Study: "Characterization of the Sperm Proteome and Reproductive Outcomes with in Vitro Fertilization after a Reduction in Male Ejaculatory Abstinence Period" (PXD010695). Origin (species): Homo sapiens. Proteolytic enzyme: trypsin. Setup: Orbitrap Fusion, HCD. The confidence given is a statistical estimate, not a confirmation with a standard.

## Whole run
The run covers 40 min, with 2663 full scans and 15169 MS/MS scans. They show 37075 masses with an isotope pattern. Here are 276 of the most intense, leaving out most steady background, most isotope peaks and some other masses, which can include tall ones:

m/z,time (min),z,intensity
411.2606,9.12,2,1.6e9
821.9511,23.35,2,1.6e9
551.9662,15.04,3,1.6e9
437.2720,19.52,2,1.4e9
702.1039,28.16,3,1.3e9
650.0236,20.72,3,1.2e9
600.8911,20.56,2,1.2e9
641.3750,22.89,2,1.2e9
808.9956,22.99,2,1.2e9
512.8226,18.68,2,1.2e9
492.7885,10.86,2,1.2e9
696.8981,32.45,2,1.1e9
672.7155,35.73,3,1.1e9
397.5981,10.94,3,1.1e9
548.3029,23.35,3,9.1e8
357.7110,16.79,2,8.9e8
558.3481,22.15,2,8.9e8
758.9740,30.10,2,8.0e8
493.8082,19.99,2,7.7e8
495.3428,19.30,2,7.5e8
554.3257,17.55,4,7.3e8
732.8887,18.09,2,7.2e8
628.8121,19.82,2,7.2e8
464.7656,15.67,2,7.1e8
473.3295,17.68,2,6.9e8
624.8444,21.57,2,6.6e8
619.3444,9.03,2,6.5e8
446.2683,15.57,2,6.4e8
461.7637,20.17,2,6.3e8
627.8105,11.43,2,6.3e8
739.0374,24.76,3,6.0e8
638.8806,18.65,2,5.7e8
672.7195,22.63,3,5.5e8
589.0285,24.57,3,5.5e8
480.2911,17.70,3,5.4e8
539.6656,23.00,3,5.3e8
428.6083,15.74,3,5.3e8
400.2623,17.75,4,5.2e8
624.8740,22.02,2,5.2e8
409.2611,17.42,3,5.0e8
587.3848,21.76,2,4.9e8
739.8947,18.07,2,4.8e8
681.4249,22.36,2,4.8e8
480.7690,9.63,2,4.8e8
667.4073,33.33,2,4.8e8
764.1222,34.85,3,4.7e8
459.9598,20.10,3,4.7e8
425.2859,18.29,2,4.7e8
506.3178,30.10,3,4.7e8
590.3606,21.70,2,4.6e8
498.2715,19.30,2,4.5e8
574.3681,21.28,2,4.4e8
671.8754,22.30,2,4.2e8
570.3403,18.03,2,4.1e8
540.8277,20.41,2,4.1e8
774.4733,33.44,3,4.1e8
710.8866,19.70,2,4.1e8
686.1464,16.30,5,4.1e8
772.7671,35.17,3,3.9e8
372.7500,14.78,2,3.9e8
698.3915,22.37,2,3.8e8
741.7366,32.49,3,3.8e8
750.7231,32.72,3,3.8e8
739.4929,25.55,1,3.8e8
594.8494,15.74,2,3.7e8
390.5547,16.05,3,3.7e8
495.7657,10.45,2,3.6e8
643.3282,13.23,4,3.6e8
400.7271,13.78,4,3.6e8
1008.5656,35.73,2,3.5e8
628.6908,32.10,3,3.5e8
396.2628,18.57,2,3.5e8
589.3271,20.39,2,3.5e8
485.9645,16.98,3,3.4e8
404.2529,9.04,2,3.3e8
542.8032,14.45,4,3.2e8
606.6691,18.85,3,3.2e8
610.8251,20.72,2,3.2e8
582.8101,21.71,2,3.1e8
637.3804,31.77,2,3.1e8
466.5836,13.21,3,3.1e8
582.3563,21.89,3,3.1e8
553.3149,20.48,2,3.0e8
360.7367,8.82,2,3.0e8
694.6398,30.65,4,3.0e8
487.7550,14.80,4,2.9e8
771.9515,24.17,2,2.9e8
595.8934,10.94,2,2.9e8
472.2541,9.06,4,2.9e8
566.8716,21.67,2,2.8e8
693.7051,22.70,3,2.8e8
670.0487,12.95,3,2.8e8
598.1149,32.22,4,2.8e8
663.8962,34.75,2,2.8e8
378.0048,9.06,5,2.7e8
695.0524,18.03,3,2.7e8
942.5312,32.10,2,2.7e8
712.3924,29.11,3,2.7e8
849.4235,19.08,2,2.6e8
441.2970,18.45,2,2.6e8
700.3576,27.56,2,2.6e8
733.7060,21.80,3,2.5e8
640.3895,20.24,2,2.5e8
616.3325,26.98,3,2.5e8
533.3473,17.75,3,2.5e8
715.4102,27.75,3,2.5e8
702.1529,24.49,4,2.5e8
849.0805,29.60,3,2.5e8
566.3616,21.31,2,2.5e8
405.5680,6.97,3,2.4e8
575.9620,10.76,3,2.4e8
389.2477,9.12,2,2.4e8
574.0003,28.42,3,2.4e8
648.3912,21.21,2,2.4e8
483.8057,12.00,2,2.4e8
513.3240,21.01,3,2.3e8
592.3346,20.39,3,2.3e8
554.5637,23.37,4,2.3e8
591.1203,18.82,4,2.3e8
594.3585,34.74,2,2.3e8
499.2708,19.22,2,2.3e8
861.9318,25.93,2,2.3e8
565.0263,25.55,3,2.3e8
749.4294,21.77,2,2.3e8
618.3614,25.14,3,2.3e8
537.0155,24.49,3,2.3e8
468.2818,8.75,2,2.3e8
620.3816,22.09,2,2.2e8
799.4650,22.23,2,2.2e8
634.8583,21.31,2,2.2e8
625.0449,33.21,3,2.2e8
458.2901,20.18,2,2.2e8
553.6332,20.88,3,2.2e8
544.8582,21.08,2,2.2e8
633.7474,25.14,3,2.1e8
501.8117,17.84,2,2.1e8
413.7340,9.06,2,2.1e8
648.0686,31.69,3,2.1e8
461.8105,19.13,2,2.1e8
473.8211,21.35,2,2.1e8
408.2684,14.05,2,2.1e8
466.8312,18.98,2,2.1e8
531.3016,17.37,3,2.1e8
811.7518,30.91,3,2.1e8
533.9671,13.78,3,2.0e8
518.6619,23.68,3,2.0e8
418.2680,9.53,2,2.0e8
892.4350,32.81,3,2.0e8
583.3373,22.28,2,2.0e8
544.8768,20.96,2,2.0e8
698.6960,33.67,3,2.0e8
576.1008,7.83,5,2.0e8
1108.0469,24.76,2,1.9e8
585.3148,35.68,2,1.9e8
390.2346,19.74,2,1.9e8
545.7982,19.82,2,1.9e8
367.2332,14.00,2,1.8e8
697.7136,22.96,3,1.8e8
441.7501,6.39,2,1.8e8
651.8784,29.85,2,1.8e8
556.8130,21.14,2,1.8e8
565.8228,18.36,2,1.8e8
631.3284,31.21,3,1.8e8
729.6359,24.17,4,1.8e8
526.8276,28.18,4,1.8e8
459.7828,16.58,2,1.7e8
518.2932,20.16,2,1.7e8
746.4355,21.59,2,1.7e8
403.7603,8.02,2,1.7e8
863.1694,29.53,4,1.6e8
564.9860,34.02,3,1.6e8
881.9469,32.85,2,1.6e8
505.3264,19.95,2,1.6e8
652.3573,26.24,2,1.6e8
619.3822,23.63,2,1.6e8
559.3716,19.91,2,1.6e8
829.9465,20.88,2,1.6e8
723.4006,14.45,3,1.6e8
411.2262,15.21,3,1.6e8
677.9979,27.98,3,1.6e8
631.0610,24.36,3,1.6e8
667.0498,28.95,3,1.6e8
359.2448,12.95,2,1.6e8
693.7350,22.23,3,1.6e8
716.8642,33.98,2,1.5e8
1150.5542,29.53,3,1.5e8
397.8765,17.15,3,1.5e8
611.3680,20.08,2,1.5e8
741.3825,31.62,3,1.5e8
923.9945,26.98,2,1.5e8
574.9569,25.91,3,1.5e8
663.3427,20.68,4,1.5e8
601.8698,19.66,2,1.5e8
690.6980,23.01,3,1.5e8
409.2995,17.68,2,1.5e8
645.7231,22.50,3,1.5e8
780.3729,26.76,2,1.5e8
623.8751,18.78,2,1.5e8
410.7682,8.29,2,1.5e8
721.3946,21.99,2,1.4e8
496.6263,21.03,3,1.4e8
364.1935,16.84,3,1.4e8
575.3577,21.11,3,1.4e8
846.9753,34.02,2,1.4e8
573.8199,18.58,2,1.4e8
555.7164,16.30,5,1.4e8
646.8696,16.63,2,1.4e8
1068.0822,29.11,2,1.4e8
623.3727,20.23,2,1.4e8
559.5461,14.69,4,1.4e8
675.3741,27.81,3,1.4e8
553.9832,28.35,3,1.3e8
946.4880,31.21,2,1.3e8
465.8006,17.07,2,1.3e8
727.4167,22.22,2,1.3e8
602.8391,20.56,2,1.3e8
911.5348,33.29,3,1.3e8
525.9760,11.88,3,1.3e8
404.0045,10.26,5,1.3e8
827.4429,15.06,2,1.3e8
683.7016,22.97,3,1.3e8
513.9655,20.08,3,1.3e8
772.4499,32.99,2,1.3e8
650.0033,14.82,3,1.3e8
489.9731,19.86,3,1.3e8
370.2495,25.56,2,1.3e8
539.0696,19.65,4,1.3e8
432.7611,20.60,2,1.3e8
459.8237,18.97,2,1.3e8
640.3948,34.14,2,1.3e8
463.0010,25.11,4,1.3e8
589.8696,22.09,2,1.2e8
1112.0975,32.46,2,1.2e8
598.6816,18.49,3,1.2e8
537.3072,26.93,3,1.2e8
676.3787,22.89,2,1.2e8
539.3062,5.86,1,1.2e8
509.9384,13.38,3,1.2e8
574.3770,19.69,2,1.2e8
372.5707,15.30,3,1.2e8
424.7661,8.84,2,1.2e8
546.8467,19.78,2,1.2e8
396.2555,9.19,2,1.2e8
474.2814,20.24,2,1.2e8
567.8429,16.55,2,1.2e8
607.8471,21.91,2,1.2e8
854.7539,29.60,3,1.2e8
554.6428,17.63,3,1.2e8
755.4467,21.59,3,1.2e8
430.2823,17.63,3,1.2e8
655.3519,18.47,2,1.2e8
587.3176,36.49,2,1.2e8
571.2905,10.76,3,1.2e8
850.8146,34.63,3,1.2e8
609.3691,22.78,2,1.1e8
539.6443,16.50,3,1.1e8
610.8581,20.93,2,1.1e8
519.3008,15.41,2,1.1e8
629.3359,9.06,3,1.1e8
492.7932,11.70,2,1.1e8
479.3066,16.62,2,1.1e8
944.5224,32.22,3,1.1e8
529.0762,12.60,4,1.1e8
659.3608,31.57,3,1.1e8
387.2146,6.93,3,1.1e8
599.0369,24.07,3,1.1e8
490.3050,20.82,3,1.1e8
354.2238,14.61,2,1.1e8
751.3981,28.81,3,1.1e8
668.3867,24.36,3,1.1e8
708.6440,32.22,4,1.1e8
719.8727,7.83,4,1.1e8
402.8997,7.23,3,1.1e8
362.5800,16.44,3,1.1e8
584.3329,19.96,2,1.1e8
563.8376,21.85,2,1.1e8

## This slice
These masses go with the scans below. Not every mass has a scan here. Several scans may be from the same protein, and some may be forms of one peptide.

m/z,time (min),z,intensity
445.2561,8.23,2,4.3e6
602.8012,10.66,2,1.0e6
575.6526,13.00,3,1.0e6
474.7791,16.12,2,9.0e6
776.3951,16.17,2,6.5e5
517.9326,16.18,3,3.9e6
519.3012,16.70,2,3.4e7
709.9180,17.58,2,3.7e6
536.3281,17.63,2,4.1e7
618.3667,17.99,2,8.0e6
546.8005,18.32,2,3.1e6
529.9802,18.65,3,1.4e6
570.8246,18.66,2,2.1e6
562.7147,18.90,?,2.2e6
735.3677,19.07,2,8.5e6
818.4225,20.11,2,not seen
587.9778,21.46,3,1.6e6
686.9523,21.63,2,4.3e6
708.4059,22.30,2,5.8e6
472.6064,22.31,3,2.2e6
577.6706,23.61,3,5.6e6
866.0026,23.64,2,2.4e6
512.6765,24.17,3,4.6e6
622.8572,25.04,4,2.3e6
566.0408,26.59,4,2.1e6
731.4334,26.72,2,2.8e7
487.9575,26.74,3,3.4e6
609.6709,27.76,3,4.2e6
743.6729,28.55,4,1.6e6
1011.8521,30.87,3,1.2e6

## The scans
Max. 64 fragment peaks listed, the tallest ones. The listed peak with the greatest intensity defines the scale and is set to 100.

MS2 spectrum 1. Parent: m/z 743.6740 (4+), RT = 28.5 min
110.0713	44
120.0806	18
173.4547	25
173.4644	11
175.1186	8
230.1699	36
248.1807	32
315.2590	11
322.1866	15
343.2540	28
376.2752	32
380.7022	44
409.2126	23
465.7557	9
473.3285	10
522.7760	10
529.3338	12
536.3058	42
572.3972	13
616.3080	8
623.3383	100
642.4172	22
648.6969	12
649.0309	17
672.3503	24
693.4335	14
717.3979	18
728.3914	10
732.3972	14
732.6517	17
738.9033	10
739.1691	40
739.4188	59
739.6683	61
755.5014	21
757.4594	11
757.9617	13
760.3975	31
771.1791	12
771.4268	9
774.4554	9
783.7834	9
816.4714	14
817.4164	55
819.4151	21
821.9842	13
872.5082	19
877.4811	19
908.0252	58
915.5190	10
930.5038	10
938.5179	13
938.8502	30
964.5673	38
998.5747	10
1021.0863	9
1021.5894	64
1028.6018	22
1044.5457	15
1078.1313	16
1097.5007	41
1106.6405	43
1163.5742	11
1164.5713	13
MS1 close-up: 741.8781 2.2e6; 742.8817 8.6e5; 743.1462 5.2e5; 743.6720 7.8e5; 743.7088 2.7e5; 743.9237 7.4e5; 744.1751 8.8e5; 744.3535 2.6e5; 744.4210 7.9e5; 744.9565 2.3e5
Candidate: (+229.16)-IWILTGDK(+229.16)QETAINIGHSC(+57.02)K(+229.16) (confidence 99%)
Fragment matches:
| m/z | ion |
|---|---|
| 623.3383 | y3 |
| 1021.5894 | b14^2 |
| 739.6683 | prec-NH3^4 iso1 |
| 739.4188 | prec-NH3^4 |
| 908.0252 | b12^2 |
| 817.4164 | y5 |
| 380.7022 | y4^2 |
| 110.0713 | Imm-H |
| 1106.6405 | b16^2 |
| 536.3058 | y2 |
| 739.1691 | prec-H2O^4 |
| 964.5673 | b13^2 |
| 230.1699 | whole tag |
| 376.2752 | y1 |
| 760.3975 | y4 |
| 343.2540 | b1 |
| 409.2126 | y5^2 |
| 642.4172 | b3 |
| 1028.6018 | b7 |
| 755.5014 | b4 |
| 872.5082 | b11^2 |
| 649.0309 | y13^3 iso1 |
| 1078.1313 | b15^2 |
| 1044.5457 | y7 |
| 693.4335 | b8^2 |
| 821.9842 | b10^2 |
| 757.9617 | b9^2 iso1 |
| 648.6969 | y13^3 |
| 529.3338 | b2 |
| 757.4594 | b9^2 |
| 315.2590 | a1 |
| 930.5038 | y6 |
| 522.7760 | y7^2 |
| 783.7834 | b17^3 |
| 465.7557 | y6^2 |

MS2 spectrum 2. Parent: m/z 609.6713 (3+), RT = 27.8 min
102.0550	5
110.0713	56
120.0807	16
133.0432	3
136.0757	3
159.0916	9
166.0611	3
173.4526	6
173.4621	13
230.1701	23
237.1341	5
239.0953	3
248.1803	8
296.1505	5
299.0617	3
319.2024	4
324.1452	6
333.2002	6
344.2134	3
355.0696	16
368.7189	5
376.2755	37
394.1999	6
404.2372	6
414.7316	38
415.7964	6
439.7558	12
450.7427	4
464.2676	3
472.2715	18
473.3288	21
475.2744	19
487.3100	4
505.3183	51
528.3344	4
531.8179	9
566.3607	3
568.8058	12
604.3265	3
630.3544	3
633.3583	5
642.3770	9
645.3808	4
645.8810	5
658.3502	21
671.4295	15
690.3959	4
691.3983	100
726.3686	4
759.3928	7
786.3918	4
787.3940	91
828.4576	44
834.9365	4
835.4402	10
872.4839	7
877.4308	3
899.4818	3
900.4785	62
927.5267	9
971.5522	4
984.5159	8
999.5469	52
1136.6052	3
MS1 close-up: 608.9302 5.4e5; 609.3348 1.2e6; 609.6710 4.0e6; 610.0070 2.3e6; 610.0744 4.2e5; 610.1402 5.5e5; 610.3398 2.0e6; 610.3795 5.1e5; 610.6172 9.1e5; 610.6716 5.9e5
Candidate: (+229.16)-NGAWEIVHWEK(+229.16) (confidence 99%)
Fragment matches:
| m/z | ion |
|---|---|
| 691.3983 | y3 |
| 787.3940 | b5 |
| 900.4785 | b6 |
| 110.0713 | Imm-H |
| 999.5469 | b7 |
| 505.3183 | y2 |
| 828.4576 | y4 |
| 414.7316 | y4^2 |
| 376.2755 | y1 |
| 230.1701 | whole tag |
| 658.3502 | b4 |
| 472.2715 | b3 |
| 568.8058 | b8^2 |
| 927.5267 | y5 |
| 159.0916 | Imm-W |
| 872.4839 | a6 |
| 324.1452 | HW internal |
| 296.1505 | HW-CO internal |
| 102.0550 | Imm-E |
| 237.1341 | VH internal |
| 487.3100 | y2-H2O |
| 971.5522 | a7 |
| 726.3686 | b10^2 |
| 630.3544 | a4 |
| 464.2676 | y5^2 |
| 344.2134 | b1 |
| 1136.6052 | b8 |

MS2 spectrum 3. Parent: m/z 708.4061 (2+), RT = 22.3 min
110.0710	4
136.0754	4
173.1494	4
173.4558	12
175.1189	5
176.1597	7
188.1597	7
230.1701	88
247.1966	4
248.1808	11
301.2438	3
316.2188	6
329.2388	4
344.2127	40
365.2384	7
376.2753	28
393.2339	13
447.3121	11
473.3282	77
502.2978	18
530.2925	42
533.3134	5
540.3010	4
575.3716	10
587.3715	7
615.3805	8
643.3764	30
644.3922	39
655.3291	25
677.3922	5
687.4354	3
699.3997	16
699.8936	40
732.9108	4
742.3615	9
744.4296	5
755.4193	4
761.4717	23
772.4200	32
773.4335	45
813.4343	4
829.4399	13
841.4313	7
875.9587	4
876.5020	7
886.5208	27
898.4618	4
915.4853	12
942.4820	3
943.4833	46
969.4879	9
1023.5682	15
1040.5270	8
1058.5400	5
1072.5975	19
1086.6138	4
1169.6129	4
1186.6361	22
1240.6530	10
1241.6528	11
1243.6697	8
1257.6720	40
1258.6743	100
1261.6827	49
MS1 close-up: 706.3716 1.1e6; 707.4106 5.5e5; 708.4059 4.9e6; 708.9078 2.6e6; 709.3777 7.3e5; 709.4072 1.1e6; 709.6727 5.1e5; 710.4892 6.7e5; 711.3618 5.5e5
Candidate: (+229.16)-NWIEGNPK(+229.16) (confidence 99%)
Fragment matches:
| m/z | ion |
|---|---|
| 230.1701 | whole tag |
| 473.3282 | y2 |
| 943.4833 | b6 |
| 773.4335 | y5 |
| 530.2925 | b2 |
| 699.8936 | prec-NH3^2 |
| 344.2127 | b1 |
| 644.3922 | y4 |
| 772.4200 | b4 |
| 643.3764 | b3 |
| 376.2753 | y1 |
| 886.5208 | y6 |
| 1072.5975 | y7 |
| 502.2978 | a2 |
| 699.3997 | prec-H2O^2 |
| 829.4399 | b5 |
| 915.4853 | a6 |
| 1040.5270 | b7 |
| 615.3805 | a3 |
| 587.3715 | y3 |
| 316.2188 | a1 |
| 755.4193 | y5-H2O |

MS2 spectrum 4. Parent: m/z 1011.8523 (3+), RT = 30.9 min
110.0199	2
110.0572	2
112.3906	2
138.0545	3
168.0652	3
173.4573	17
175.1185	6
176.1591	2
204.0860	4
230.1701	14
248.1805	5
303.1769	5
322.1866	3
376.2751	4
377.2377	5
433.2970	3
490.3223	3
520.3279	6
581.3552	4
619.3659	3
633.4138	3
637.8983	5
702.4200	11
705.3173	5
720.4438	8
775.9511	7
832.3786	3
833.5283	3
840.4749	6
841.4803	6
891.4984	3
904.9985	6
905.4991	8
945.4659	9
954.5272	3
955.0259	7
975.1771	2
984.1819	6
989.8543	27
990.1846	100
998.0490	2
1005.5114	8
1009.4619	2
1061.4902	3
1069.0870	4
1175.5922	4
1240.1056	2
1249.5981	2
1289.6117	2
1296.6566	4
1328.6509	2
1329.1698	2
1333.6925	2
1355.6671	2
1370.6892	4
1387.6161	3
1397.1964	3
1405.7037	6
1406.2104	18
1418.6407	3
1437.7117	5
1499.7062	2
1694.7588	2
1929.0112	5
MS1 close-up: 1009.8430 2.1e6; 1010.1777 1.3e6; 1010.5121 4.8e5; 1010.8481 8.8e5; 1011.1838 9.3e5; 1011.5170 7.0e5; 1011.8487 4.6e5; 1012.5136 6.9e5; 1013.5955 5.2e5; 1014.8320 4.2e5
Candidate: (+229.16)-FLEANK(+229.16)IEFEEVDITM(+15.99)SEEQR picked at isotope +2 (confidence 99%)
Fragment matches:
| m/z | ion |
|---|---|
| 990.1846 | prec-CH4SO^3 iso1 |
| 989.8543 | prec-CH4SO^3 |
| 230.1701 | whole tag |
| 702.4200 | b8^2 |
| 945.4659 | y8-CH4SO |
| 905.4991 | b11^2 iso1 |
| 1005.5114 | prec-NH3^3 |
| 955.0259 | b12^2 iso1 |
| 775.9511 | b9^2 |
| 904.9985 | b11^2 |
| 840.4749 | b10^2 |
| 175.1185 | y1 |
| 637.8983 | b7^2 |
| 303.1769 | y2 |
| 377.2377 | b1 |
| 581.3552 | b6^2 |
| 954.5272 | b12^2 |
| 490.3223 | b2 |
| 832.3786 | y7-CH4SO |
| 619.3659 | b3 |
| 1009.4619 | y8 |

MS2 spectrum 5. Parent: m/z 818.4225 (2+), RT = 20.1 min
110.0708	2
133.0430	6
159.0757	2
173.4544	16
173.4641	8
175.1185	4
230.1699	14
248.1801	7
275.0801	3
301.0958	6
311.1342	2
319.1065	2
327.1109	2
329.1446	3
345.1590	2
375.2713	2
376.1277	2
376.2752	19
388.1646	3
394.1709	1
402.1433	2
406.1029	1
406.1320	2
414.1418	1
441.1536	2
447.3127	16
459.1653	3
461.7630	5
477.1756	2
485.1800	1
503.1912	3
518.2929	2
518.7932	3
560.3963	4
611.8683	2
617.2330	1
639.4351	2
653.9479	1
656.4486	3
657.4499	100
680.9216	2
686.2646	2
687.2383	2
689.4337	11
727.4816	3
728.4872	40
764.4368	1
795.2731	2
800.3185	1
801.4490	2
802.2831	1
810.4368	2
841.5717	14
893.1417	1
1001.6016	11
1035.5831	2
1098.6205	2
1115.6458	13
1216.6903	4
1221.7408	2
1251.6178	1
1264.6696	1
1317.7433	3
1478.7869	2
Candidate: none found

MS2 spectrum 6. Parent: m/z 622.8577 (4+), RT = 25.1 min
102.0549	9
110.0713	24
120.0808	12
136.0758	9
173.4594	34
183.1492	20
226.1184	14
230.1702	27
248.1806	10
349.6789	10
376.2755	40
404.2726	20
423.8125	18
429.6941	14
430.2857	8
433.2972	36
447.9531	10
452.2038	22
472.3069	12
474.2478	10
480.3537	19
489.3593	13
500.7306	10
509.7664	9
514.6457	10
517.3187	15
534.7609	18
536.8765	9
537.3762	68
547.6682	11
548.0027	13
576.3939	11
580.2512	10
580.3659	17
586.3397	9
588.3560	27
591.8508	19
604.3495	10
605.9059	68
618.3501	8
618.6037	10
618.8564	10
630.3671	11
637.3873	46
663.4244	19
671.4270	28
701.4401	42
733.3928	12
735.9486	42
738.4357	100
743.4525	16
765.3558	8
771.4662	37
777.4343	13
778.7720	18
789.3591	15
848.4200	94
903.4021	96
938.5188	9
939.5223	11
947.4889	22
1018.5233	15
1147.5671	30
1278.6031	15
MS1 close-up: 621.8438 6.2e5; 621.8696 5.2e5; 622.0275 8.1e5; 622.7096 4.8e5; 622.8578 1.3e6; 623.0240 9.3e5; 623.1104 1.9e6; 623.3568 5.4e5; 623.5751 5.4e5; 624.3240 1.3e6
Candidate: (+229.16)-TVSSEDVAEMHNILK(+229.16)K(+229.16) (confidence 98%)
Fragment matches:
| m/z | ion |
|---|---|
| 848.4200 | b6 |
| 605.9059 | y6^2 |
| 537.3762 | y5^2 |
| 735.9486 | y8^2 |
| 376.2755 | y1 |
| 771.4662 | y9^2 |
| 1147.5671 | b9 |
| 671.4270 | y7^2 |
| 230.1702 | whole tag |
| 110.0713 | Imm-H |
| 947.4889 | b7 |
| 404.2726 | y6^3 |
| 480.3537 | y4^2 |
| 423.8125 | y3^2 |
| 1018.5233 | b8 |
| 517.3187 | b3 |
| 1278.6031 | b10 |
| 548.0027 | y10^3 iso1 |
| 733.3928 | b5 |
| 547.6682 | y10^3 |
| 604.3495 | b4 |
| 618.8564 | prec-NH3^4 iso1 |
| 618.6037 | prec-NH3^4 |
| 447.9531 | y7^3 |
| 514.6457 | y9^3 |
| 586.3397 | b4-H2O |
| 102.0549 | Imm-E |
| 430.2857 | b2 |
| 618.3501 | prec-H2O^4 |
| 765.3558 | b12^2 |
Probably co-isolated: (+229.16)-SSIALPQGSMSSIK(+229.16), 3+, precursor 622.03. Ions: y2 489.3593, y3 576.3939, b4 588.3560, y4 663.4244, b5 701.4401, y7 938.5188

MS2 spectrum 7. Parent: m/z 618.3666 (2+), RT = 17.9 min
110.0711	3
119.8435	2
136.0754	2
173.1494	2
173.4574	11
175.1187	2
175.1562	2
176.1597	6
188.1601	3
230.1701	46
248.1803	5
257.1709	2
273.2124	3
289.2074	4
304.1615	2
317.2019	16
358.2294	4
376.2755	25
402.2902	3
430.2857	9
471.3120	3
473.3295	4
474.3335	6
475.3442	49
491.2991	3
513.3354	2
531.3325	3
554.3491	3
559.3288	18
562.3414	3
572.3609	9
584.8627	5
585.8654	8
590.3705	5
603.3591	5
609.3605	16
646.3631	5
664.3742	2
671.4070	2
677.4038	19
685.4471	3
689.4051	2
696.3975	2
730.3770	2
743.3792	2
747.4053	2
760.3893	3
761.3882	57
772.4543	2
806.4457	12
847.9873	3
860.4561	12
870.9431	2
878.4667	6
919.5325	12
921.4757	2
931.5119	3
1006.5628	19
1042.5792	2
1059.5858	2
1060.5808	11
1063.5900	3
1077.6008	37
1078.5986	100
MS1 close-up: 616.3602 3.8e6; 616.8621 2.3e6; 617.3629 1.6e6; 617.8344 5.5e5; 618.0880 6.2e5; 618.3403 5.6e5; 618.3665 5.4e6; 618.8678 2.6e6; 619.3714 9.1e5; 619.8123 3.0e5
Candidate: (+229.16)-SLESDVK(+229.16) (confidence 99%)
Fragment matches:
| m/z | ion |
|---|---|
| 761.3882 | b5 |
| 475.3442 | y2 |
| 230.1701 | whole tag |
| 376.2755 | y1 |
| 677.4038 | y4 |
| 559.3288 | b3 |
| 317.2019 | b1 |
| 609.3605 | prec-H2O^2 |
| 806.4457 | y5 |
| 919.5325 | y6 |
| 860.4561 | b6 |
| 572.3609 | y3-H2O |
| 430.2857 | b2 |
| 646.3631 | b4 |
| 590.3705 | y3 |
| 289.2074 | a1 |
| 402.2902 | a2 |
| 531.3325 | a3 |
| 743.3792 | b5-H2O |

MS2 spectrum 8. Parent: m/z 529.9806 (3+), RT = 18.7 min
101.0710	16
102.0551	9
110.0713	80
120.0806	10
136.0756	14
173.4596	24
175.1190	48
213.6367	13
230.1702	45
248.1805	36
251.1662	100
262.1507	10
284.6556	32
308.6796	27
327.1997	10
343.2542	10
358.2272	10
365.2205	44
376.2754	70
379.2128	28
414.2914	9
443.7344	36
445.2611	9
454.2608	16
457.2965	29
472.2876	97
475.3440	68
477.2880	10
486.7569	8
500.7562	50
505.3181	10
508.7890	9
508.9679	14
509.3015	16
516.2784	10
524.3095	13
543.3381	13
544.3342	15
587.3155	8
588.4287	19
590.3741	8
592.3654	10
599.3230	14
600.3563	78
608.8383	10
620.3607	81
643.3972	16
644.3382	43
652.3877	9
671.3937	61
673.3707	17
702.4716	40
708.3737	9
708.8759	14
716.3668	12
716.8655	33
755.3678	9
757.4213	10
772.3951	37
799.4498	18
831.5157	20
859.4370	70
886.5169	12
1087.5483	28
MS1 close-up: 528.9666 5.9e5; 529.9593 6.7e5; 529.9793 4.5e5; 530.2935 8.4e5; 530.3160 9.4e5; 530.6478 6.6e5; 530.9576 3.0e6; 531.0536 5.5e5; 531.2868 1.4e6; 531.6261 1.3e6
Candidate: (+229.16)-NLYHENIVK(+229.16) (confidence 99%)
Fragment matches:
| m/z | ion |
|---|---|
| 620.3607 | b3 |
| 110.0713 | Imm-H |
| 376.2754 | y1 |
| 475.3440 | y2 |
| 500.7562 | b6^2 |
| 230.1702 | whole tag |
| 702.4716 | y4 |
| 443.7344 | b5^2 |
| 457.2965 | b2 |
| 379.2128 | b4^2 |
| 831.5157 | y5 |
| 588.4287 | y3 |
| 136.0756 | Imm-Y |
| 524.3095 | prec-NH3^3 |
| 757.4213 | b4 |
| 592.3654 | a3 |
| 102.0551 | Imm-E |

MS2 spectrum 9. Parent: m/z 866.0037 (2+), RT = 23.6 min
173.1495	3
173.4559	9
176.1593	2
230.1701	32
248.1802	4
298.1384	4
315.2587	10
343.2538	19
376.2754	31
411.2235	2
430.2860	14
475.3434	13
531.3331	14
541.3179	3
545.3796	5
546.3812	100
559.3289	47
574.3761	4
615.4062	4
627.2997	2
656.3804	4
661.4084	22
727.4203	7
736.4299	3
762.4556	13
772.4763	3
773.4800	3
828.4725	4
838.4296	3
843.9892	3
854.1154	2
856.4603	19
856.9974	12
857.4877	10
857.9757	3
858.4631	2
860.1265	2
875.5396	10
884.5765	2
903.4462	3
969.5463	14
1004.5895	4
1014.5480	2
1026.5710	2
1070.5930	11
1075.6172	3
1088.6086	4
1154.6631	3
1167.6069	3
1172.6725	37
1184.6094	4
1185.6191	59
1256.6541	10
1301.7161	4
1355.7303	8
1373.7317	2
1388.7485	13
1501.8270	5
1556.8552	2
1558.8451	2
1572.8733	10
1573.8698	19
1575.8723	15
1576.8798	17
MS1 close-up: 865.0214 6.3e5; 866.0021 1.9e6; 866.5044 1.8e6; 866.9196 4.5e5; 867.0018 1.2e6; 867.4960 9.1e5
Candidate: (+229.16)-LSEPAELTDAVK(+229.16) (confidence 99%)
Fragment matches:
| m/z | ion |
|---|---|
| 546.3812 | y3 |
| 1185.6191 | b9 |
| 559.3289 | b3 |
| 1172.6725 | y9 |
| 230.1701 | whole tag |
| 376.2754 | y1 |
| 661.4084 | y4 |
| 856.4603 | b6 |
| 343.2538 | b1 |
| 531.3331 | a3 |
| 969.5463 | b7 |
| 430.2860 | b2 |
| 475.3434 | y2 |
| 762.4556 | y5 |
| 1388.7485 | y11 |
| 856.9974 | prec-H2O^2 |
| 1070.5930 | b8 |
| 1256.6541 | b10 |
| 315.2587 | a1 |
| 857.4877 | prec-NH3^2 |
| 875.5396 | y6 |
| 1355.7303 | b11 |
| 727.4203 | b5 |
| 1004.5895 | y7 |
| 1301.7161 | y10 |
| 298.1384 | EPA internal |
| 656.3804 | b4 |
| 1075.6172 | y8 |
| 1167.6069 | b9-H2O |
| 1154.6631 | y9-H2O |
| 541.3179 | b3-H2O |
| 411.2235 | PAEL internal |
| 627.2997 | PAELTD internal |

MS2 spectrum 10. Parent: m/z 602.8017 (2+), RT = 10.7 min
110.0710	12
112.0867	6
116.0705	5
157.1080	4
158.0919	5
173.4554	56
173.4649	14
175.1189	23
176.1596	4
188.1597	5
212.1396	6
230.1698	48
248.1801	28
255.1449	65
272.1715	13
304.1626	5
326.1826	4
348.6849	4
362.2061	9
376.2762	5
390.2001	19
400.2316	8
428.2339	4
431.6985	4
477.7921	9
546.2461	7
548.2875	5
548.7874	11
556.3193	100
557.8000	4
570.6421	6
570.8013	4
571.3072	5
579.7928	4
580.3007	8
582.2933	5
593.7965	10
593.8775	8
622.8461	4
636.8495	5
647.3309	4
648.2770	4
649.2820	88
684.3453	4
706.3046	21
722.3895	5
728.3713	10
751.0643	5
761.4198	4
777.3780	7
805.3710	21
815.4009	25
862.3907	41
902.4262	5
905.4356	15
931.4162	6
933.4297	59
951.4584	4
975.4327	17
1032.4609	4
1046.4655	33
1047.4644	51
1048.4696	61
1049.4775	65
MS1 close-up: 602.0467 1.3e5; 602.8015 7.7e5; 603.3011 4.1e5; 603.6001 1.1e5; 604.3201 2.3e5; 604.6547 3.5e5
Candidate: (+229.16)-C(+57.02)SGDGVGAPR (confidence 99%)
Fragment matches:
| m/z | ion |
|---|---|
| 556.3193 | y6 |
| 649.2820 | b4 |
| 255.1449 | y2-NH3 |
| 933.4297 | b8 |
| 230.1698 | whole tag |
| 862.3907 | b7 |
| 815.4009 | y9 |
| 175.1189 | y1 |
| 706.3046 | b5 |
| 805.3710 | b6 |
| 390.2001 | b1 |
| 905.4356 | a8 |
| 272.1715 | y2 |
| 593.7965 | prec-H2O^2 |
| 728.3713 | y8 |
| 362.2061 | a1 |
| 400.2316 | y4 |
| 777.3780 | a6 |
| 112.0867 | Imm-R-NH3 |
| 158.0919 | y1-NH3 |
| 326.1826 | y3-NH3 |
| 157.1080 | y1-H2O |

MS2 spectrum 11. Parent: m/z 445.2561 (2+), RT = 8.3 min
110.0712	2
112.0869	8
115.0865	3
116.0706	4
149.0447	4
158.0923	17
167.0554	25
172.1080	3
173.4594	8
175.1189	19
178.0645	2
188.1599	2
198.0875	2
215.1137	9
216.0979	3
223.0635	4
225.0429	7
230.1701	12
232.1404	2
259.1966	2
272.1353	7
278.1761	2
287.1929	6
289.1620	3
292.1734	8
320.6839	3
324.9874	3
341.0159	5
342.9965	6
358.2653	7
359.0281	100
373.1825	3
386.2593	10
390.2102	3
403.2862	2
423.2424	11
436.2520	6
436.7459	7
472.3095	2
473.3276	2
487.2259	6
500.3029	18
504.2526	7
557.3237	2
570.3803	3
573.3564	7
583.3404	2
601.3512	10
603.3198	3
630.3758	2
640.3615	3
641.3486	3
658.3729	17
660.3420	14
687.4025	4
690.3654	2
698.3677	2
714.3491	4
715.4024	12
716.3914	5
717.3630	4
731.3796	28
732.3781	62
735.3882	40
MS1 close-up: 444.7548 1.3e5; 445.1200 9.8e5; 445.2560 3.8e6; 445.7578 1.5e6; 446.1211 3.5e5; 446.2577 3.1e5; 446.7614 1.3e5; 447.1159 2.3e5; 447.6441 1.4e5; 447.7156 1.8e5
Candidate: (+229.16)-GVNTGGR (confidence 99%)
Fragment matches:
| m/z | ion |
|---|---|
| 175.1189 | y1 |
| 500.3029 | b3 |
| 158.0923 | y1-NH3 |
| 658.3729 | b5 |
| 230.1701 | whole tag |
| 601.3512 | b4 |
| 386.2593 | b2 |
| 215.1137 | y2-NH3 |
| 112.0869 | Imm-R-NH3 |
| 504.2526 | y5 |
| 436.7459 | prec-NH3^2 |
| 358.2653 | a2 |
| 573.3564 | a4 |
| 272.1353 | y3-NH3 |
| 436.2520 | prec-H2O^2 |
| 487.2259 | y5-NH3 |
| 287.1929 | b1 |
| 603.3198 | y6 |
| 390.2102 | y4 |
| 289.1620 | y3 |
| 373.1825 | y4-NH3 |
| 216.0979 | TGG internal |
| 640.3615 | b5-H2O |
| 641.3486 | b5-NH3 |
| 472.3095 | a3 |
| 583.3404 | b4-H2O |
| 198.0875 | TGG-H2O internal |
| 259.1966 | a1 |
| 698.3677 | b6-NH3 |
| 232.1404 | y2 |
| 630.3758 | a5 |

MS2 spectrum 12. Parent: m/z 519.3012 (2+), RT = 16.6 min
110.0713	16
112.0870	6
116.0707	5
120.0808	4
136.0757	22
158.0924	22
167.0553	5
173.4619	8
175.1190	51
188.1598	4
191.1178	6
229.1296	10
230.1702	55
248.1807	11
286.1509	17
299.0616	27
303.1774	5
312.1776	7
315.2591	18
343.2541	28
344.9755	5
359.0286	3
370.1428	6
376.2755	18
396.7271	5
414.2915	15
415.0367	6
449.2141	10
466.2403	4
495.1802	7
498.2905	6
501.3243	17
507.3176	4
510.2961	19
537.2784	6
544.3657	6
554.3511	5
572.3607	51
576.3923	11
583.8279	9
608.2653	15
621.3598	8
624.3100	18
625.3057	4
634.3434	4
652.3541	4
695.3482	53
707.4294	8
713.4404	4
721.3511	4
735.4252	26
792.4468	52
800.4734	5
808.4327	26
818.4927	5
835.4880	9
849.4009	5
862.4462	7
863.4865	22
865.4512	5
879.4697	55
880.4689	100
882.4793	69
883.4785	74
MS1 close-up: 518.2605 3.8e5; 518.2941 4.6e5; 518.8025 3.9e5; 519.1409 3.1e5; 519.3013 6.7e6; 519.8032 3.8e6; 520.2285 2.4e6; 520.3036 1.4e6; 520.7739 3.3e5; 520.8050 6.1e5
Candidate: (+229.16)-LASAYGAR (confidence 99%)
Fragment matches:
| m/z | ion |
|---|---|
| 230.1702 | whole tag |
| 695.3482 | y7 |
| 792.4468 | b6 |
| 175.1190 | y1 |
| 572.3607 | b4 |
| 343.2541 | b1 |
| 735.4252 | b5 |
| 136.0757 | Imm-Y |
| 863.4865 | b7 |
| 158.0924 | y1-NH3 |
| 510.2961 | prec-H2O^2 |
| 315.2591 | a1 |
| 624.3100 | y6 |
| 501.3243 | b3 |
| 286.1509 | y3-NH3 |
| 414.2915 | b2 |
| 229.1296 | y2-NH3 |
| 449.2141 | y4-NH3 |
| 835.4880 | a7 |
| 707.4294 | a5 |
| 544.3657 | a4 |
| 537.2784 | y5 |
| 112.0870 | Imm-R-NH3 |
| 554.3511 | b4-H2O |
| 303.1774 | y3 |
| 466.2403 | y4 |

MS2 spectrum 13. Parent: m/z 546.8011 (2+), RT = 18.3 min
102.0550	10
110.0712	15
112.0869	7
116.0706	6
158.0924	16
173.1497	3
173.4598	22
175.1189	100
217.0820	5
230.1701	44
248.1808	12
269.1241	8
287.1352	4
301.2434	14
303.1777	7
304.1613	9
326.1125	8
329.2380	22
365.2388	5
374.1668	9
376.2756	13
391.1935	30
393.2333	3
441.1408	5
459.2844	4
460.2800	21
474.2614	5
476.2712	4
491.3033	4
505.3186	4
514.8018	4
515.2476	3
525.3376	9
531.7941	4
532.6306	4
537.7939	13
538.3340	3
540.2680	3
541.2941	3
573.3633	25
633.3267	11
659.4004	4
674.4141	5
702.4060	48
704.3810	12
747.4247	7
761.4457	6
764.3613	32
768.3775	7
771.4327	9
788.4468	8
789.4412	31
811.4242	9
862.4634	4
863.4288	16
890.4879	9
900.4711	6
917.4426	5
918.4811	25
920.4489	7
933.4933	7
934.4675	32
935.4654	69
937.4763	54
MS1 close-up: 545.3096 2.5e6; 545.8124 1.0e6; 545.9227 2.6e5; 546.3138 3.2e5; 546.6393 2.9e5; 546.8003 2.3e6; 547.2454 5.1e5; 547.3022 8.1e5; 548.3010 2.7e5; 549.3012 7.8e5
Candidate: (+229.16)-VMLESER (confidence 99%)
Fragment matches:
| m/z | ion |
|---|---|
| 175.1189 | y1 |
| 702.4060 | b4 |
| 230.1701 | whole tag |
| 764.3613 | y6 |
| 789.4412 | b5 |
| 391.1935 | y3 |
| 573.3633 | b3 |
| 918.4811 | b6 |
| 329.2380 | b1 |
| 460.2800 | b2 |
| 158.0924 | y1-NH3 |
| 301.2434 | a1 |
| 537.7939 | prec-H2O^2 |
| 633.3267 | y5 |
| 102.0550 | Imm-E |
| 890.4879 | a6 |
| 374.1668 | y3-NH3 |
| 771.4327 | b5-H2O |
| 304.1613 | y2 |
| 112.0869 | Imm-R-NH3 |
| 900.4711 | b6-H2O |
| 761.4457 | a5 |
| 674.4141 | a4 |
| 217.0820 | ES internal |
| 287.1352 | y2-NH3 |

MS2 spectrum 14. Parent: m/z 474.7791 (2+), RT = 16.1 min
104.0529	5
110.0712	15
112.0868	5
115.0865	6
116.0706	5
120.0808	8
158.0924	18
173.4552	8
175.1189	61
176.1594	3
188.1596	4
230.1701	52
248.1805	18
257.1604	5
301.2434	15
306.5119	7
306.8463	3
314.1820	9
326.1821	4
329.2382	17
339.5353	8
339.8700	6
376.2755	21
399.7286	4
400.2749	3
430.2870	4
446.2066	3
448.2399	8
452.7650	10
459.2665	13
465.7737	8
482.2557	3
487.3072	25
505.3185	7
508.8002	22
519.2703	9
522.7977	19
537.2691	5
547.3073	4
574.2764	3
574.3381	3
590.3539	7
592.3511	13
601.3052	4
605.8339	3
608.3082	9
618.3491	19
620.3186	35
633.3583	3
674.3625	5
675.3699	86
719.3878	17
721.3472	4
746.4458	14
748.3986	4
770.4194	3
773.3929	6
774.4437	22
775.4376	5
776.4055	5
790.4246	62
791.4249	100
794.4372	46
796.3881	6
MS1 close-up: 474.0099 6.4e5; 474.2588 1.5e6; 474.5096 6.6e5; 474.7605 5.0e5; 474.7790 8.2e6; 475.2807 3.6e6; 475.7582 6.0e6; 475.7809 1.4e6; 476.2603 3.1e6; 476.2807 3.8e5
Candidate: (+229.16)-VTGMGVR (confidence 99%)
Fragment matches:
| m/z | ion |
|---|---|
| 675.3699 | b5 |
| 175.1189 | y1 |
| 230.1701 | whole tag |
| 620.3186 | y6 |
| 487.3072 | b3 |
| 774.4437 | b6 |
| 618.3491 | b4 |
| 158.0924 | y1-NH3 |
| 329.2382 | b1 |
| 301.2434 | a1 |
| 746.4458 | a6 |
| 314.1820 | y3-NH3 |
| 519.2703 | y5 |
| 465.7737 | prec-H2O^2 |
| 590.3539 | a4 |
| 112.0868 | Imm-R-NH3 |
| 104.0529 | Imm-M |
| 257.1604 | y2-NH3 |
| 430.2870 | b2 |

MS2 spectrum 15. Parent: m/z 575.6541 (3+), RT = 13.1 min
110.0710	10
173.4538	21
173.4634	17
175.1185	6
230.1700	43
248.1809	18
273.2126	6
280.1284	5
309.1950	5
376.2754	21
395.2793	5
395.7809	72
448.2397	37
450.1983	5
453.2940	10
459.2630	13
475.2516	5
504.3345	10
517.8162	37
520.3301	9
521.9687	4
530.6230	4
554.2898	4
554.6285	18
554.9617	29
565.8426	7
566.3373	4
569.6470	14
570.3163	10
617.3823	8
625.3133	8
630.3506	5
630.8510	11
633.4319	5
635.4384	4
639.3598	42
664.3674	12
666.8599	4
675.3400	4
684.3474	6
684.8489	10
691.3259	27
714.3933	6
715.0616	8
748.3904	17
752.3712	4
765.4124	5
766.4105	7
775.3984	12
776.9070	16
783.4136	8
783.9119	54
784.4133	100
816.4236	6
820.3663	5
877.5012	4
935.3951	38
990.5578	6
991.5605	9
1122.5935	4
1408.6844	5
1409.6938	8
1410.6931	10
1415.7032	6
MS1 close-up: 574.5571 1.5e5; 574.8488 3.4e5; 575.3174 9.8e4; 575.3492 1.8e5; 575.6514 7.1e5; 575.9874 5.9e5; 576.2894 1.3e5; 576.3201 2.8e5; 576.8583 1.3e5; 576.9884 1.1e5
Candidate: (+229.16)-W(+31.99)QDEDGK(+229.16)K(+229.16) (confidence 90%)
Fragment matches:
| m/z | ion |
|---|---|
| 395.7809 | y3^2 |
| 230.1700 | whole tag |
| 639.3598 | y7^2 |
| 935.3951 | b5 |
| 448.2397 | b1 |
| 517.8162 | y5^2 |
| 691.3259 | b3 |
| 376.2754 | y1 |
| 569.6470 | prec-H2O^3 |
| 630.8510 | y7-NH3^2 |
| 453.2940 | y4^2 |
| 630.3506 | y7-H2O^2 |
| 820.3663 | b4 |
| 675.3400 | b7^2 |

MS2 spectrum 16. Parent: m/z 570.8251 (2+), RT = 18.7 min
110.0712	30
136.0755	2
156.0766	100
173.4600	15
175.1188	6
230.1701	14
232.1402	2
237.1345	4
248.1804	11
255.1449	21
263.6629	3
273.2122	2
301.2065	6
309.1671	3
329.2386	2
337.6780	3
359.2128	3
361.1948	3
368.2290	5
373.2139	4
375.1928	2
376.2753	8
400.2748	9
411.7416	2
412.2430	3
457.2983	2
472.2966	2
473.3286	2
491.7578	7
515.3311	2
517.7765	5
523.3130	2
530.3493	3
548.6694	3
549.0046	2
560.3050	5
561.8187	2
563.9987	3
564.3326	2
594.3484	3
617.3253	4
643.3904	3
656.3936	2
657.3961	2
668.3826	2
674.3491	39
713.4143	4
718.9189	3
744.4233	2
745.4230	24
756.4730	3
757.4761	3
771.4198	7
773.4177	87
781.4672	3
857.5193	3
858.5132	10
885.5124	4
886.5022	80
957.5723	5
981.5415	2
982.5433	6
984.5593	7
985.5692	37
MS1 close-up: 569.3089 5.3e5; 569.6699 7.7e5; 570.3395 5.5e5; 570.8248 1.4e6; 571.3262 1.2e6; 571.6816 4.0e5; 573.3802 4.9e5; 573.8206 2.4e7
Candidate: (+229.16)-AVC(+57.02)GGVLVH (confidence 99%)
Fragment matches:
| m/z | ion |
|---|---|
| 156.0766 | y1 |
| 773.4177 | b6 |
| 886.5022 | b7 |
| 674.3491 | b5 |
| 985.5692 | b8 |
| 110.0712 | Imm-H |
| 745.4230 | a6 |
| 255.1449 | y2 |
| 230.1701 | whole tag |
| 400.2748 | b2 |
| 301.2065 | b1 |
| 560.3050 | b3 |
| 368.2290 | y3 |
| 957.5723 | a8 |
| 617.3253 | b4 |
| 237.1345 | y2-H2O |
| 273.2122 | a1 |
| 561.8187 | prec-H2O^2 |

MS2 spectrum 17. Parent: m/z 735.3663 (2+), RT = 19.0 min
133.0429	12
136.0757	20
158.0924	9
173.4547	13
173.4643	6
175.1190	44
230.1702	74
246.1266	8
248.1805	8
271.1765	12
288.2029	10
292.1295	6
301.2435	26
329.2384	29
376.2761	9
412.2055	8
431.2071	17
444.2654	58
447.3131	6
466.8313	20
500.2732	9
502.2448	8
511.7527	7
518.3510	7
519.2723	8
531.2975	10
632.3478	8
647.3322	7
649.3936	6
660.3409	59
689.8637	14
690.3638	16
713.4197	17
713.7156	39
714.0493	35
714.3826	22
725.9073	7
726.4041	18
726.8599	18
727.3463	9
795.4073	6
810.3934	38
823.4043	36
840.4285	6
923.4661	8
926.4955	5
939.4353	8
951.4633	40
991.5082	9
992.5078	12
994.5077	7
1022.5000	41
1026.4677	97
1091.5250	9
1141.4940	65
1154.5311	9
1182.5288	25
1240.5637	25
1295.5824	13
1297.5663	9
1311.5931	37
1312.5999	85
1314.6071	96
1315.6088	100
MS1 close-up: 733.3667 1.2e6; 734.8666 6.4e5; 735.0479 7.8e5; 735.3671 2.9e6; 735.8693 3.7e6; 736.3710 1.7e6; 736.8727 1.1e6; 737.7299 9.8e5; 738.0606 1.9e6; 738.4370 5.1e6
Candidate: (+229.16)-VDSEYQAC(+57.02)LR (confidence 99%)
Fragment matches:
| m/z | ion |
|---|---|
| 1026.4677 | y8 |
| 230.1702 | whole tag |
| 1141.4940 | y9 |
| 660.3409 | b4 |
| 444.2654 | b2 |
| 175.1190 | y1 |
| 1022.5000 | b7 |
| 951.4633 | b6 |
| 810.3934 | y6 |
| 823.4043 | b5 |
| 329.2384 | b1 |
| 301.2435 | a1 |
| 1182.5288 | b8 |
| 136.0757 | Imm-Y |
| 726.8599 | prec-NH3^2 |
| 431.2071 | y3-NH3 |
| 133.0429 | Imm-C(cam) |
| 271.1765 | y2-NH3 |
| 288.2029 | y2 |
| 531.2975 | b3 |
| 158.0924 | y1-NH3 |
| 1154.5311 | a8 |
| 632.3478 | a4 |
| 939.4353 | y7 |
| 502.2448 | y4-NH3 |
| 923.4661 | a6 |
| 519.2723 | y4 |
| 647.3322 | y5 |
| 994.5077 | a7 |
| 795.4073 | a5 |
| 292.1295 | YQ internal |

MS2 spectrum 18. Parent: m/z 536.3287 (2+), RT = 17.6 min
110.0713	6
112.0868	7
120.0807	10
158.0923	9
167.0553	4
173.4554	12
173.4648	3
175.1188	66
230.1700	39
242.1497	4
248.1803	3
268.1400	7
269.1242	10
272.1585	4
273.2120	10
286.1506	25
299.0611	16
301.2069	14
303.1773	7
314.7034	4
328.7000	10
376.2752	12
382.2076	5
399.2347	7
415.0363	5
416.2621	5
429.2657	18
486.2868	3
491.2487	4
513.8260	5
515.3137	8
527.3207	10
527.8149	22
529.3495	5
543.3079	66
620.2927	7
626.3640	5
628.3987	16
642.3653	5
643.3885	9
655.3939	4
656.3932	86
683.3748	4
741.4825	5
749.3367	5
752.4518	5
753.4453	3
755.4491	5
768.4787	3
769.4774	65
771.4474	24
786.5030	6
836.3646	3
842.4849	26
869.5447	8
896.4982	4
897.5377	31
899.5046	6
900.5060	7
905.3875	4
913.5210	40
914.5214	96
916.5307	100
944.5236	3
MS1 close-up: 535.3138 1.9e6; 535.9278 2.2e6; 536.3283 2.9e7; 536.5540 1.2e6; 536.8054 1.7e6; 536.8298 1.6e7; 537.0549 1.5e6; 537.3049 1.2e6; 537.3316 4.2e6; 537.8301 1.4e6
Candidate: (+229.16)-AQNLLQR (confidence 99%)
Fragment matches:
| m/z | ion |
|---|---|
| 656.3932 | b4 |
| 543.3079 | b3 |
| 175.1188 | y1 |
| 769.4774 | b5 |
| 230.1700 | whole tag |
| 897.5377 | b6 |
| 286.1506 | y2-NH3 |
| 771.4474 | y6 |
| 527.8149 | prec-NH3^2 |
| 429.2657 | b2 |
| 628.3987 | a4 |
| 301.2069 | b1 |
| 273.2120 | a1 |
| 527.3207 | prec-H2O^2 |
| 643.3885 | y5 |
| 158.0923 | y1-NH3 |
| 515.3137 | a3 |
| 869.5447 | a6 |
| 399.2347 | y3-NH3 |
| 303.1773 | y2 |
| 112.0868 | Imm-R-NH3 |
| 529.3495 | y4 |
| 626.3640 | y5-NH3 |
| 752.4518 | b5-NH3 |
| 741.4825 | a5 |
| 416.2621 | y3 |
| 242.1497 | LQ internal |
Probably co-isolated: (+229.16)-TC(+57.02)EESSFC(+57.02)K(+229.16), 3+, precursor 535.93. Ions: y1 376.2752, b2 491.2487, b3 620.2927, y3 683.3748, b4 749.3367, b5 836.3646

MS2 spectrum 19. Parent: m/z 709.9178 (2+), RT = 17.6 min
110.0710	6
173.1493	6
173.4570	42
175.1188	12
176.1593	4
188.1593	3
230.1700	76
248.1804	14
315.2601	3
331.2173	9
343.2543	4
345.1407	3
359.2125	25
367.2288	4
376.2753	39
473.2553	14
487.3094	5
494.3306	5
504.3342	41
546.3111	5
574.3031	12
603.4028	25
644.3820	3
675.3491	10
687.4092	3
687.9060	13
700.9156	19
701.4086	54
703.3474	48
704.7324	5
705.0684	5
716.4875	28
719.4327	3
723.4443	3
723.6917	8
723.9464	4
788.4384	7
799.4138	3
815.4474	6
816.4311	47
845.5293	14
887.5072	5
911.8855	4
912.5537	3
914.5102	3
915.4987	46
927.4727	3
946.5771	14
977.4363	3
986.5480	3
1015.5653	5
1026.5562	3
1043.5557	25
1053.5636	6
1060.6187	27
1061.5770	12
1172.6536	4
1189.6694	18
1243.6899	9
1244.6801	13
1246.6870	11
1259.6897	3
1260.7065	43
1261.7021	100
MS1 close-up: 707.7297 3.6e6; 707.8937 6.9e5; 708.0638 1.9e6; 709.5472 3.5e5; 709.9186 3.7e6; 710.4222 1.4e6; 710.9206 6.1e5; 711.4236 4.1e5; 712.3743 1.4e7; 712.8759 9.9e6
Candidate: (+229.16)-ENTELVQK(+229.16) (confidence 99%)
Fragment matches:
| m/z | ion |
|---|---|
| 230.1700 | whole tag |
| 701.4086 | prec-NH3^2 |
| 703.3474 | b4 |
| 816.4311 | b5 |
| 915.4987 | b6 |
| 504.3342 | y2 |
| 376.2753 | y1 |
| 716.4875 | y4 |
| 1060.6187 | y7 |
| 603.4028 | y3 |
| 1043.5557 | b7 |
| 359.2125 | b1 |
| 700.9156 | prec-H2O^2 |
| 946.5771 | y6 |
| 845.5293 | y5 |
| 473.2553 | b2 |
| 574.3031 | b3 |
| 675.3491 | a4 |
| 331.2173 | a1 |
| 788.4384 | a5 |
| 487.3094 | y2-NH3 |
| 887.5072 | a6 |
| 1015.5653 | a7 |
| 546.3111 | a3 |
| 345.1407 | NTE internal |

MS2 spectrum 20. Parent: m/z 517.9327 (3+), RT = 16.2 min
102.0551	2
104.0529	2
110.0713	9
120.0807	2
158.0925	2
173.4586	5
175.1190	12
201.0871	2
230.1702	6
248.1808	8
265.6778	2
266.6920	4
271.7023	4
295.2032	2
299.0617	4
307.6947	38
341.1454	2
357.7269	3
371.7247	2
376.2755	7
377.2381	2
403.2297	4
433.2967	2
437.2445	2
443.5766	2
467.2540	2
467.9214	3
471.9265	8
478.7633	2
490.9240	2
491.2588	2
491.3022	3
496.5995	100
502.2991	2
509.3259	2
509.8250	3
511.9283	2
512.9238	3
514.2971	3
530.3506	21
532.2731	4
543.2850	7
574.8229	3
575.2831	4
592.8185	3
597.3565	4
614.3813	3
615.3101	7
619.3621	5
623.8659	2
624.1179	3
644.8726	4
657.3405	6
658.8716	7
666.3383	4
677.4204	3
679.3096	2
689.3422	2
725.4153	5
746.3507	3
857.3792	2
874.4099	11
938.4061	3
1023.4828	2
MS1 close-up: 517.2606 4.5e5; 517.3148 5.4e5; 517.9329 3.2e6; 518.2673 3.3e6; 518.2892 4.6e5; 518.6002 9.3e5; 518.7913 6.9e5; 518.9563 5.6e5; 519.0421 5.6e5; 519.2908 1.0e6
Candidate: (+229.16)-RLDQMM(+15.99)EVER (confidence 99%)
Fragment matches:
| m/z | ion |
|---|---|
| 496.5995 | prec-CH4SO^3 |
| 307.6947 | b3^2 |
| 175.1190 | y1 |
| 874.4099 | y7-CH4SO |
| 615.3101 | y5-CH4SO |
| 230.1702 | whole tag |
| 725.4153 | b4-NH3 |
| 532.2731 | y4 |
| 575.2831 | b7^2 |
| 597.3565 | b3-NH3 |
| 403.2297 | y3 |
| 746.3507 | y6-CH4SO |
| 938.4061 | y7 |
| 614.3813 | b3 |
| 511.9283 | prec-H2O^3 |
| 679.3096 | y5 |
| 437.2445 | b5^2 |
| 689.3422 | b9^2 |
| 104.0529 | Imm-M |
| 371.7247 | b4^2 |
| 158.0925 | y1-NH3 |
| 102.0551 | Imm-E |

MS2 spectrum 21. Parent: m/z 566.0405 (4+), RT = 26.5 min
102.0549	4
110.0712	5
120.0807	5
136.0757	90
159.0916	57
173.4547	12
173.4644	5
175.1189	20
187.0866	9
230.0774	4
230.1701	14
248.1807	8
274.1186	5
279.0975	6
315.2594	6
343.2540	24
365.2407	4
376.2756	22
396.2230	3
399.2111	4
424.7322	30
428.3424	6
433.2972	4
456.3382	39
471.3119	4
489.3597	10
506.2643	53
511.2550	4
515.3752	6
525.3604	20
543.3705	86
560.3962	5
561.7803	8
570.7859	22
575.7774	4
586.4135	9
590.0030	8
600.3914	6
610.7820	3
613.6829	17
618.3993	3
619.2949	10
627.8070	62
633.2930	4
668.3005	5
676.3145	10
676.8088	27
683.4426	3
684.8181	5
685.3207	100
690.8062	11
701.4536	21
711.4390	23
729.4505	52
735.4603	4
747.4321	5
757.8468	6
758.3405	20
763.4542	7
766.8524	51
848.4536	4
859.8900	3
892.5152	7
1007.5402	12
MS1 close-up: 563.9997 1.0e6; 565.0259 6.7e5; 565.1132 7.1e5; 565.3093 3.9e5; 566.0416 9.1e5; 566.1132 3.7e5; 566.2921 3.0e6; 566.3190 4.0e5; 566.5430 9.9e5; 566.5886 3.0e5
Candidate: no confident match

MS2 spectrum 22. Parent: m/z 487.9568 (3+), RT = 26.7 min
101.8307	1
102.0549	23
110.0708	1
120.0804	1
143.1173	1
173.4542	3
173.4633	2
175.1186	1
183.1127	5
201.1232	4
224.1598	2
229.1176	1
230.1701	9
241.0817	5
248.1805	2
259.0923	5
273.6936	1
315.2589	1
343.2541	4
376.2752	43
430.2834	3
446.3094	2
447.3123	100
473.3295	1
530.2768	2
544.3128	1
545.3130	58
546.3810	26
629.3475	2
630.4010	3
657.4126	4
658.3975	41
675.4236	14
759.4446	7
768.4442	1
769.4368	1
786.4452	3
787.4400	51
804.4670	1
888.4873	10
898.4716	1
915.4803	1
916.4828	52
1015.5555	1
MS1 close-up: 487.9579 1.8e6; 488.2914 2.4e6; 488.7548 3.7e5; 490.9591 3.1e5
Candidate: (+229.16)-LSDLEEVAK(+229.16) (confidence 99%)
Fragment matches:
| m/z | ion |
|---|---|
| 447.3123 | y2 |
| 545.3130 | b3 |
| 916.4828 | b6 |
| 787.4400 | b5 |
| 376.2752 | y1 |
| 658.3975 | b4 |
| 546.3810 | y3 |
| 102.0549 | Imm-E |
| 675.4236 | y4 |
| 888.4873 | a6 |
| 230.1701 | whole tag |
| 759.4446 | a5 |
| 241.0817 | EE-H2O internal |
| 259.0923 | EE internal |
| 657.4126 | y4-H2O |
| 343.2541 | b1 |
| 201.1232 | DL-CO internal |
| 430.2834 | b2 |
| 630.4010 | a4 |
| 224.1598 | y2^2 |
| 898.4716 | b6-H2O |
| 229.1176 | DL internal |
| 804.4670 | y5 |
| 273.6936 | y3^2 |
| 315.2589 | a1 |
| 1015.5555 | b7 |

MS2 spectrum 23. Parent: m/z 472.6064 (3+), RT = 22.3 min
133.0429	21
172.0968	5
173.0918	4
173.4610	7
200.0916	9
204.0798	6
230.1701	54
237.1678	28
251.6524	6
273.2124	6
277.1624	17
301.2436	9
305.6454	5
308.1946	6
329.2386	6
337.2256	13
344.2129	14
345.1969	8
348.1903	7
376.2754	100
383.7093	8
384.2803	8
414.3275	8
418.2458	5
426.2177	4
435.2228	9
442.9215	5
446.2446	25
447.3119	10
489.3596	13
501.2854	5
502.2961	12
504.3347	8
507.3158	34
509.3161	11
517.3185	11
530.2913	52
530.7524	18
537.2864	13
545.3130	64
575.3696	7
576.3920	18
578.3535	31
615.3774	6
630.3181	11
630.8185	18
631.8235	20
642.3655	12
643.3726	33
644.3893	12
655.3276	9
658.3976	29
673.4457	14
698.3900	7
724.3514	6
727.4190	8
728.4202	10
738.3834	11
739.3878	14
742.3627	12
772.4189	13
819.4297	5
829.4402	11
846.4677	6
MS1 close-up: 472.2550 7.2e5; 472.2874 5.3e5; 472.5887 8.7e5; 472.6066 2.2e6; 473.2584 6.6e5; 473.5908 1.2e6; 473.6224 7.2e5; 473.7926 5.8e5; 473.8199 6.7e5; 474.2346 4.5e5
The same neutral mass as scan 3, at another charge and at about the same time. The peaks in common include scan 3's b1, b2, b3, b4, b5, y1 and y4.
Candidate: (+229.16)-NWIEGNPK(+229.16) (confidence 99%)
Fragment matches:
| m/z | ion |
|---|---|
| 376.2754 | y1 |
| 230.1701 | whole tag |
| 530.2913 | b2 |
| 643.3726 | b3 |
| 237.1678 | y2^2 |
| 344.2129 | b1 |
| 772.4189 | b4 |
| 502.2961 | a2 |
| 644.3893 | y4 |
| 829.4402 | b5 |
| 615.3774 | a3 |

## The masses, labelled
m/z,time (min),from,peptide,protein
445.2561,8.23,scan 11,(+229.16)-GVNTGGR,MIA3
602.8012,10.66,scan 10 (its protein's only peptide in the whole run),(+229.16)-C(+57.02)SGDGVGAPR,PPM1G (rests on one peptide)
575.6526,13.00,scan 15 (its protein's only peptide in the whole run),(+229.16)-W(+31.99)QDEDGK(+229.16)K(+229.16),RPL3 (rests on one peptide)
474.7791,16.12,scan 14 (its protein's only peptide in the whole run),(+229.16)-VTGMGVR,CASP7 (rests on one peptide)
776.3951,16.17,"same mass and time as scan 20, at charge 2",(+229.16)-RLDQMM(+15.99)EVER,CFAP45
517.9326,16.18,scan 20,(+229.16)-RLDQMM(+15.99)EVER,CFAP45
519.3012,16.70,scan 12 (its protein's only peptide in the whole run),(+229.16)-LASAYGAR,LGALS3BP (rests on one peptide)
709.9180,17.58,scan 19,(+229.16)-ENTELVQK(+229.16),MIA3
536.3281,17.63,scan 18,(+229.16)-AQNLLQR,CFAP45
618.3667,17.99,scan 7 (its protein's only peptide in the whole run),(+229.16)-SLESDVK(+229.16),ANXA13 (rests on one peptide)
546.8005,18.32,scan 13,(+229.16)-VMLESER,MIA3
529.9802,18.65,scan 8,(+229.16)-NLYHENIVK(+229.16),JAK1
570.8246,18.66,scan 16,(+229.16)-AVC(+57.02)GGVLVH,KLK3
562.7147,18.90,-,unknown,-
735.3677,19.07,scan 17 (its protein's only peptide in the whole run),(+229.16)-VDSEYQAC(+57.02)LR,MARCHF10 (rests on one peptide)
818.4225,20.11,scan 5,unknown,-
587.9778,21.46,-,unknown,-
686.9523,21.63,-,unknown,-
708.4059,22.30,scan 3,(+229.16)-NWIEGNPK(+229.16),RIGI
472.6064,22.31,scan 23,(+229.16)-NWIEGNPK(+229.16),RIGI
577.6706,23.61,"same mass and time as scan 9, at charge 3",(+229.16)-LSEPAELTDAVK(+229.16),KLK3
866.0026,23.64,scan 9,(+229.16)-LSEPAELTDAVK(+229.16),KLK3
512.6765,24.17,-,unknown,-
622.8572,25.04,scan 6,(+229.16)-TVSSEDVAEMHNILK(+229.16)K(+229.16),PIP4K2B
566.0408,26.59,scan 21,unknown,-
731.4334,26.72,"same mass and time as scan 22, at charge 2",(+229.16)-LSDLEEVAK(+229.16),CFAP45
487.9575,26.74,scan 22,(+229.16)-LSDLEEVAK(+229.16),CFAP45
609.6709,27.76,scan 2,(+229.16)-NGAWEIVHWEK(+229.16),ATP8A1
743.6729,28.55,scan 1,(+229.16)-IWILTGDK(+229.16)QETAINIGHSC(+57.02)K(+229.16),ATP8A1
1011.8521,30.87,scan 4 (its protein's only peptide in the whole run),(+229.16)-FLEANK(+229.16)IEFEEVDITM(+15.99)SEEQR picked at isotope +2,SH3BGRL2 (rests on one peptide)

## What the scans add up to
- Scans 1 and 2: 2 peptides of Phospholipid-transporting ATPase IA (ATP8A1, Q9Y2Q0). These scans cover residues 140-150 and 681-700 of its 1164 residues.
- Scans 9 and 16: 2 peptides of Prostate-specific antigen (KLK3, P07288). These scans cover residues 48-56 and 126-137 of its 261 residues.
- Scans 11, 13 and 19: 3 peptides of Transport and Golgi organization protein 1 homolog (MIA3, Q5JRA6). These scans cover residues 798-804, 1226-1233 and 1288-1294 of its 1907 residues.
- Scans 18, 20 and 22: 3 peptides of Cilia- and flagella-associated protein 45 (CFAP45, Q9UL16). These scans cover residues 162-170, 173-179 and 227-236 of its 551 residues.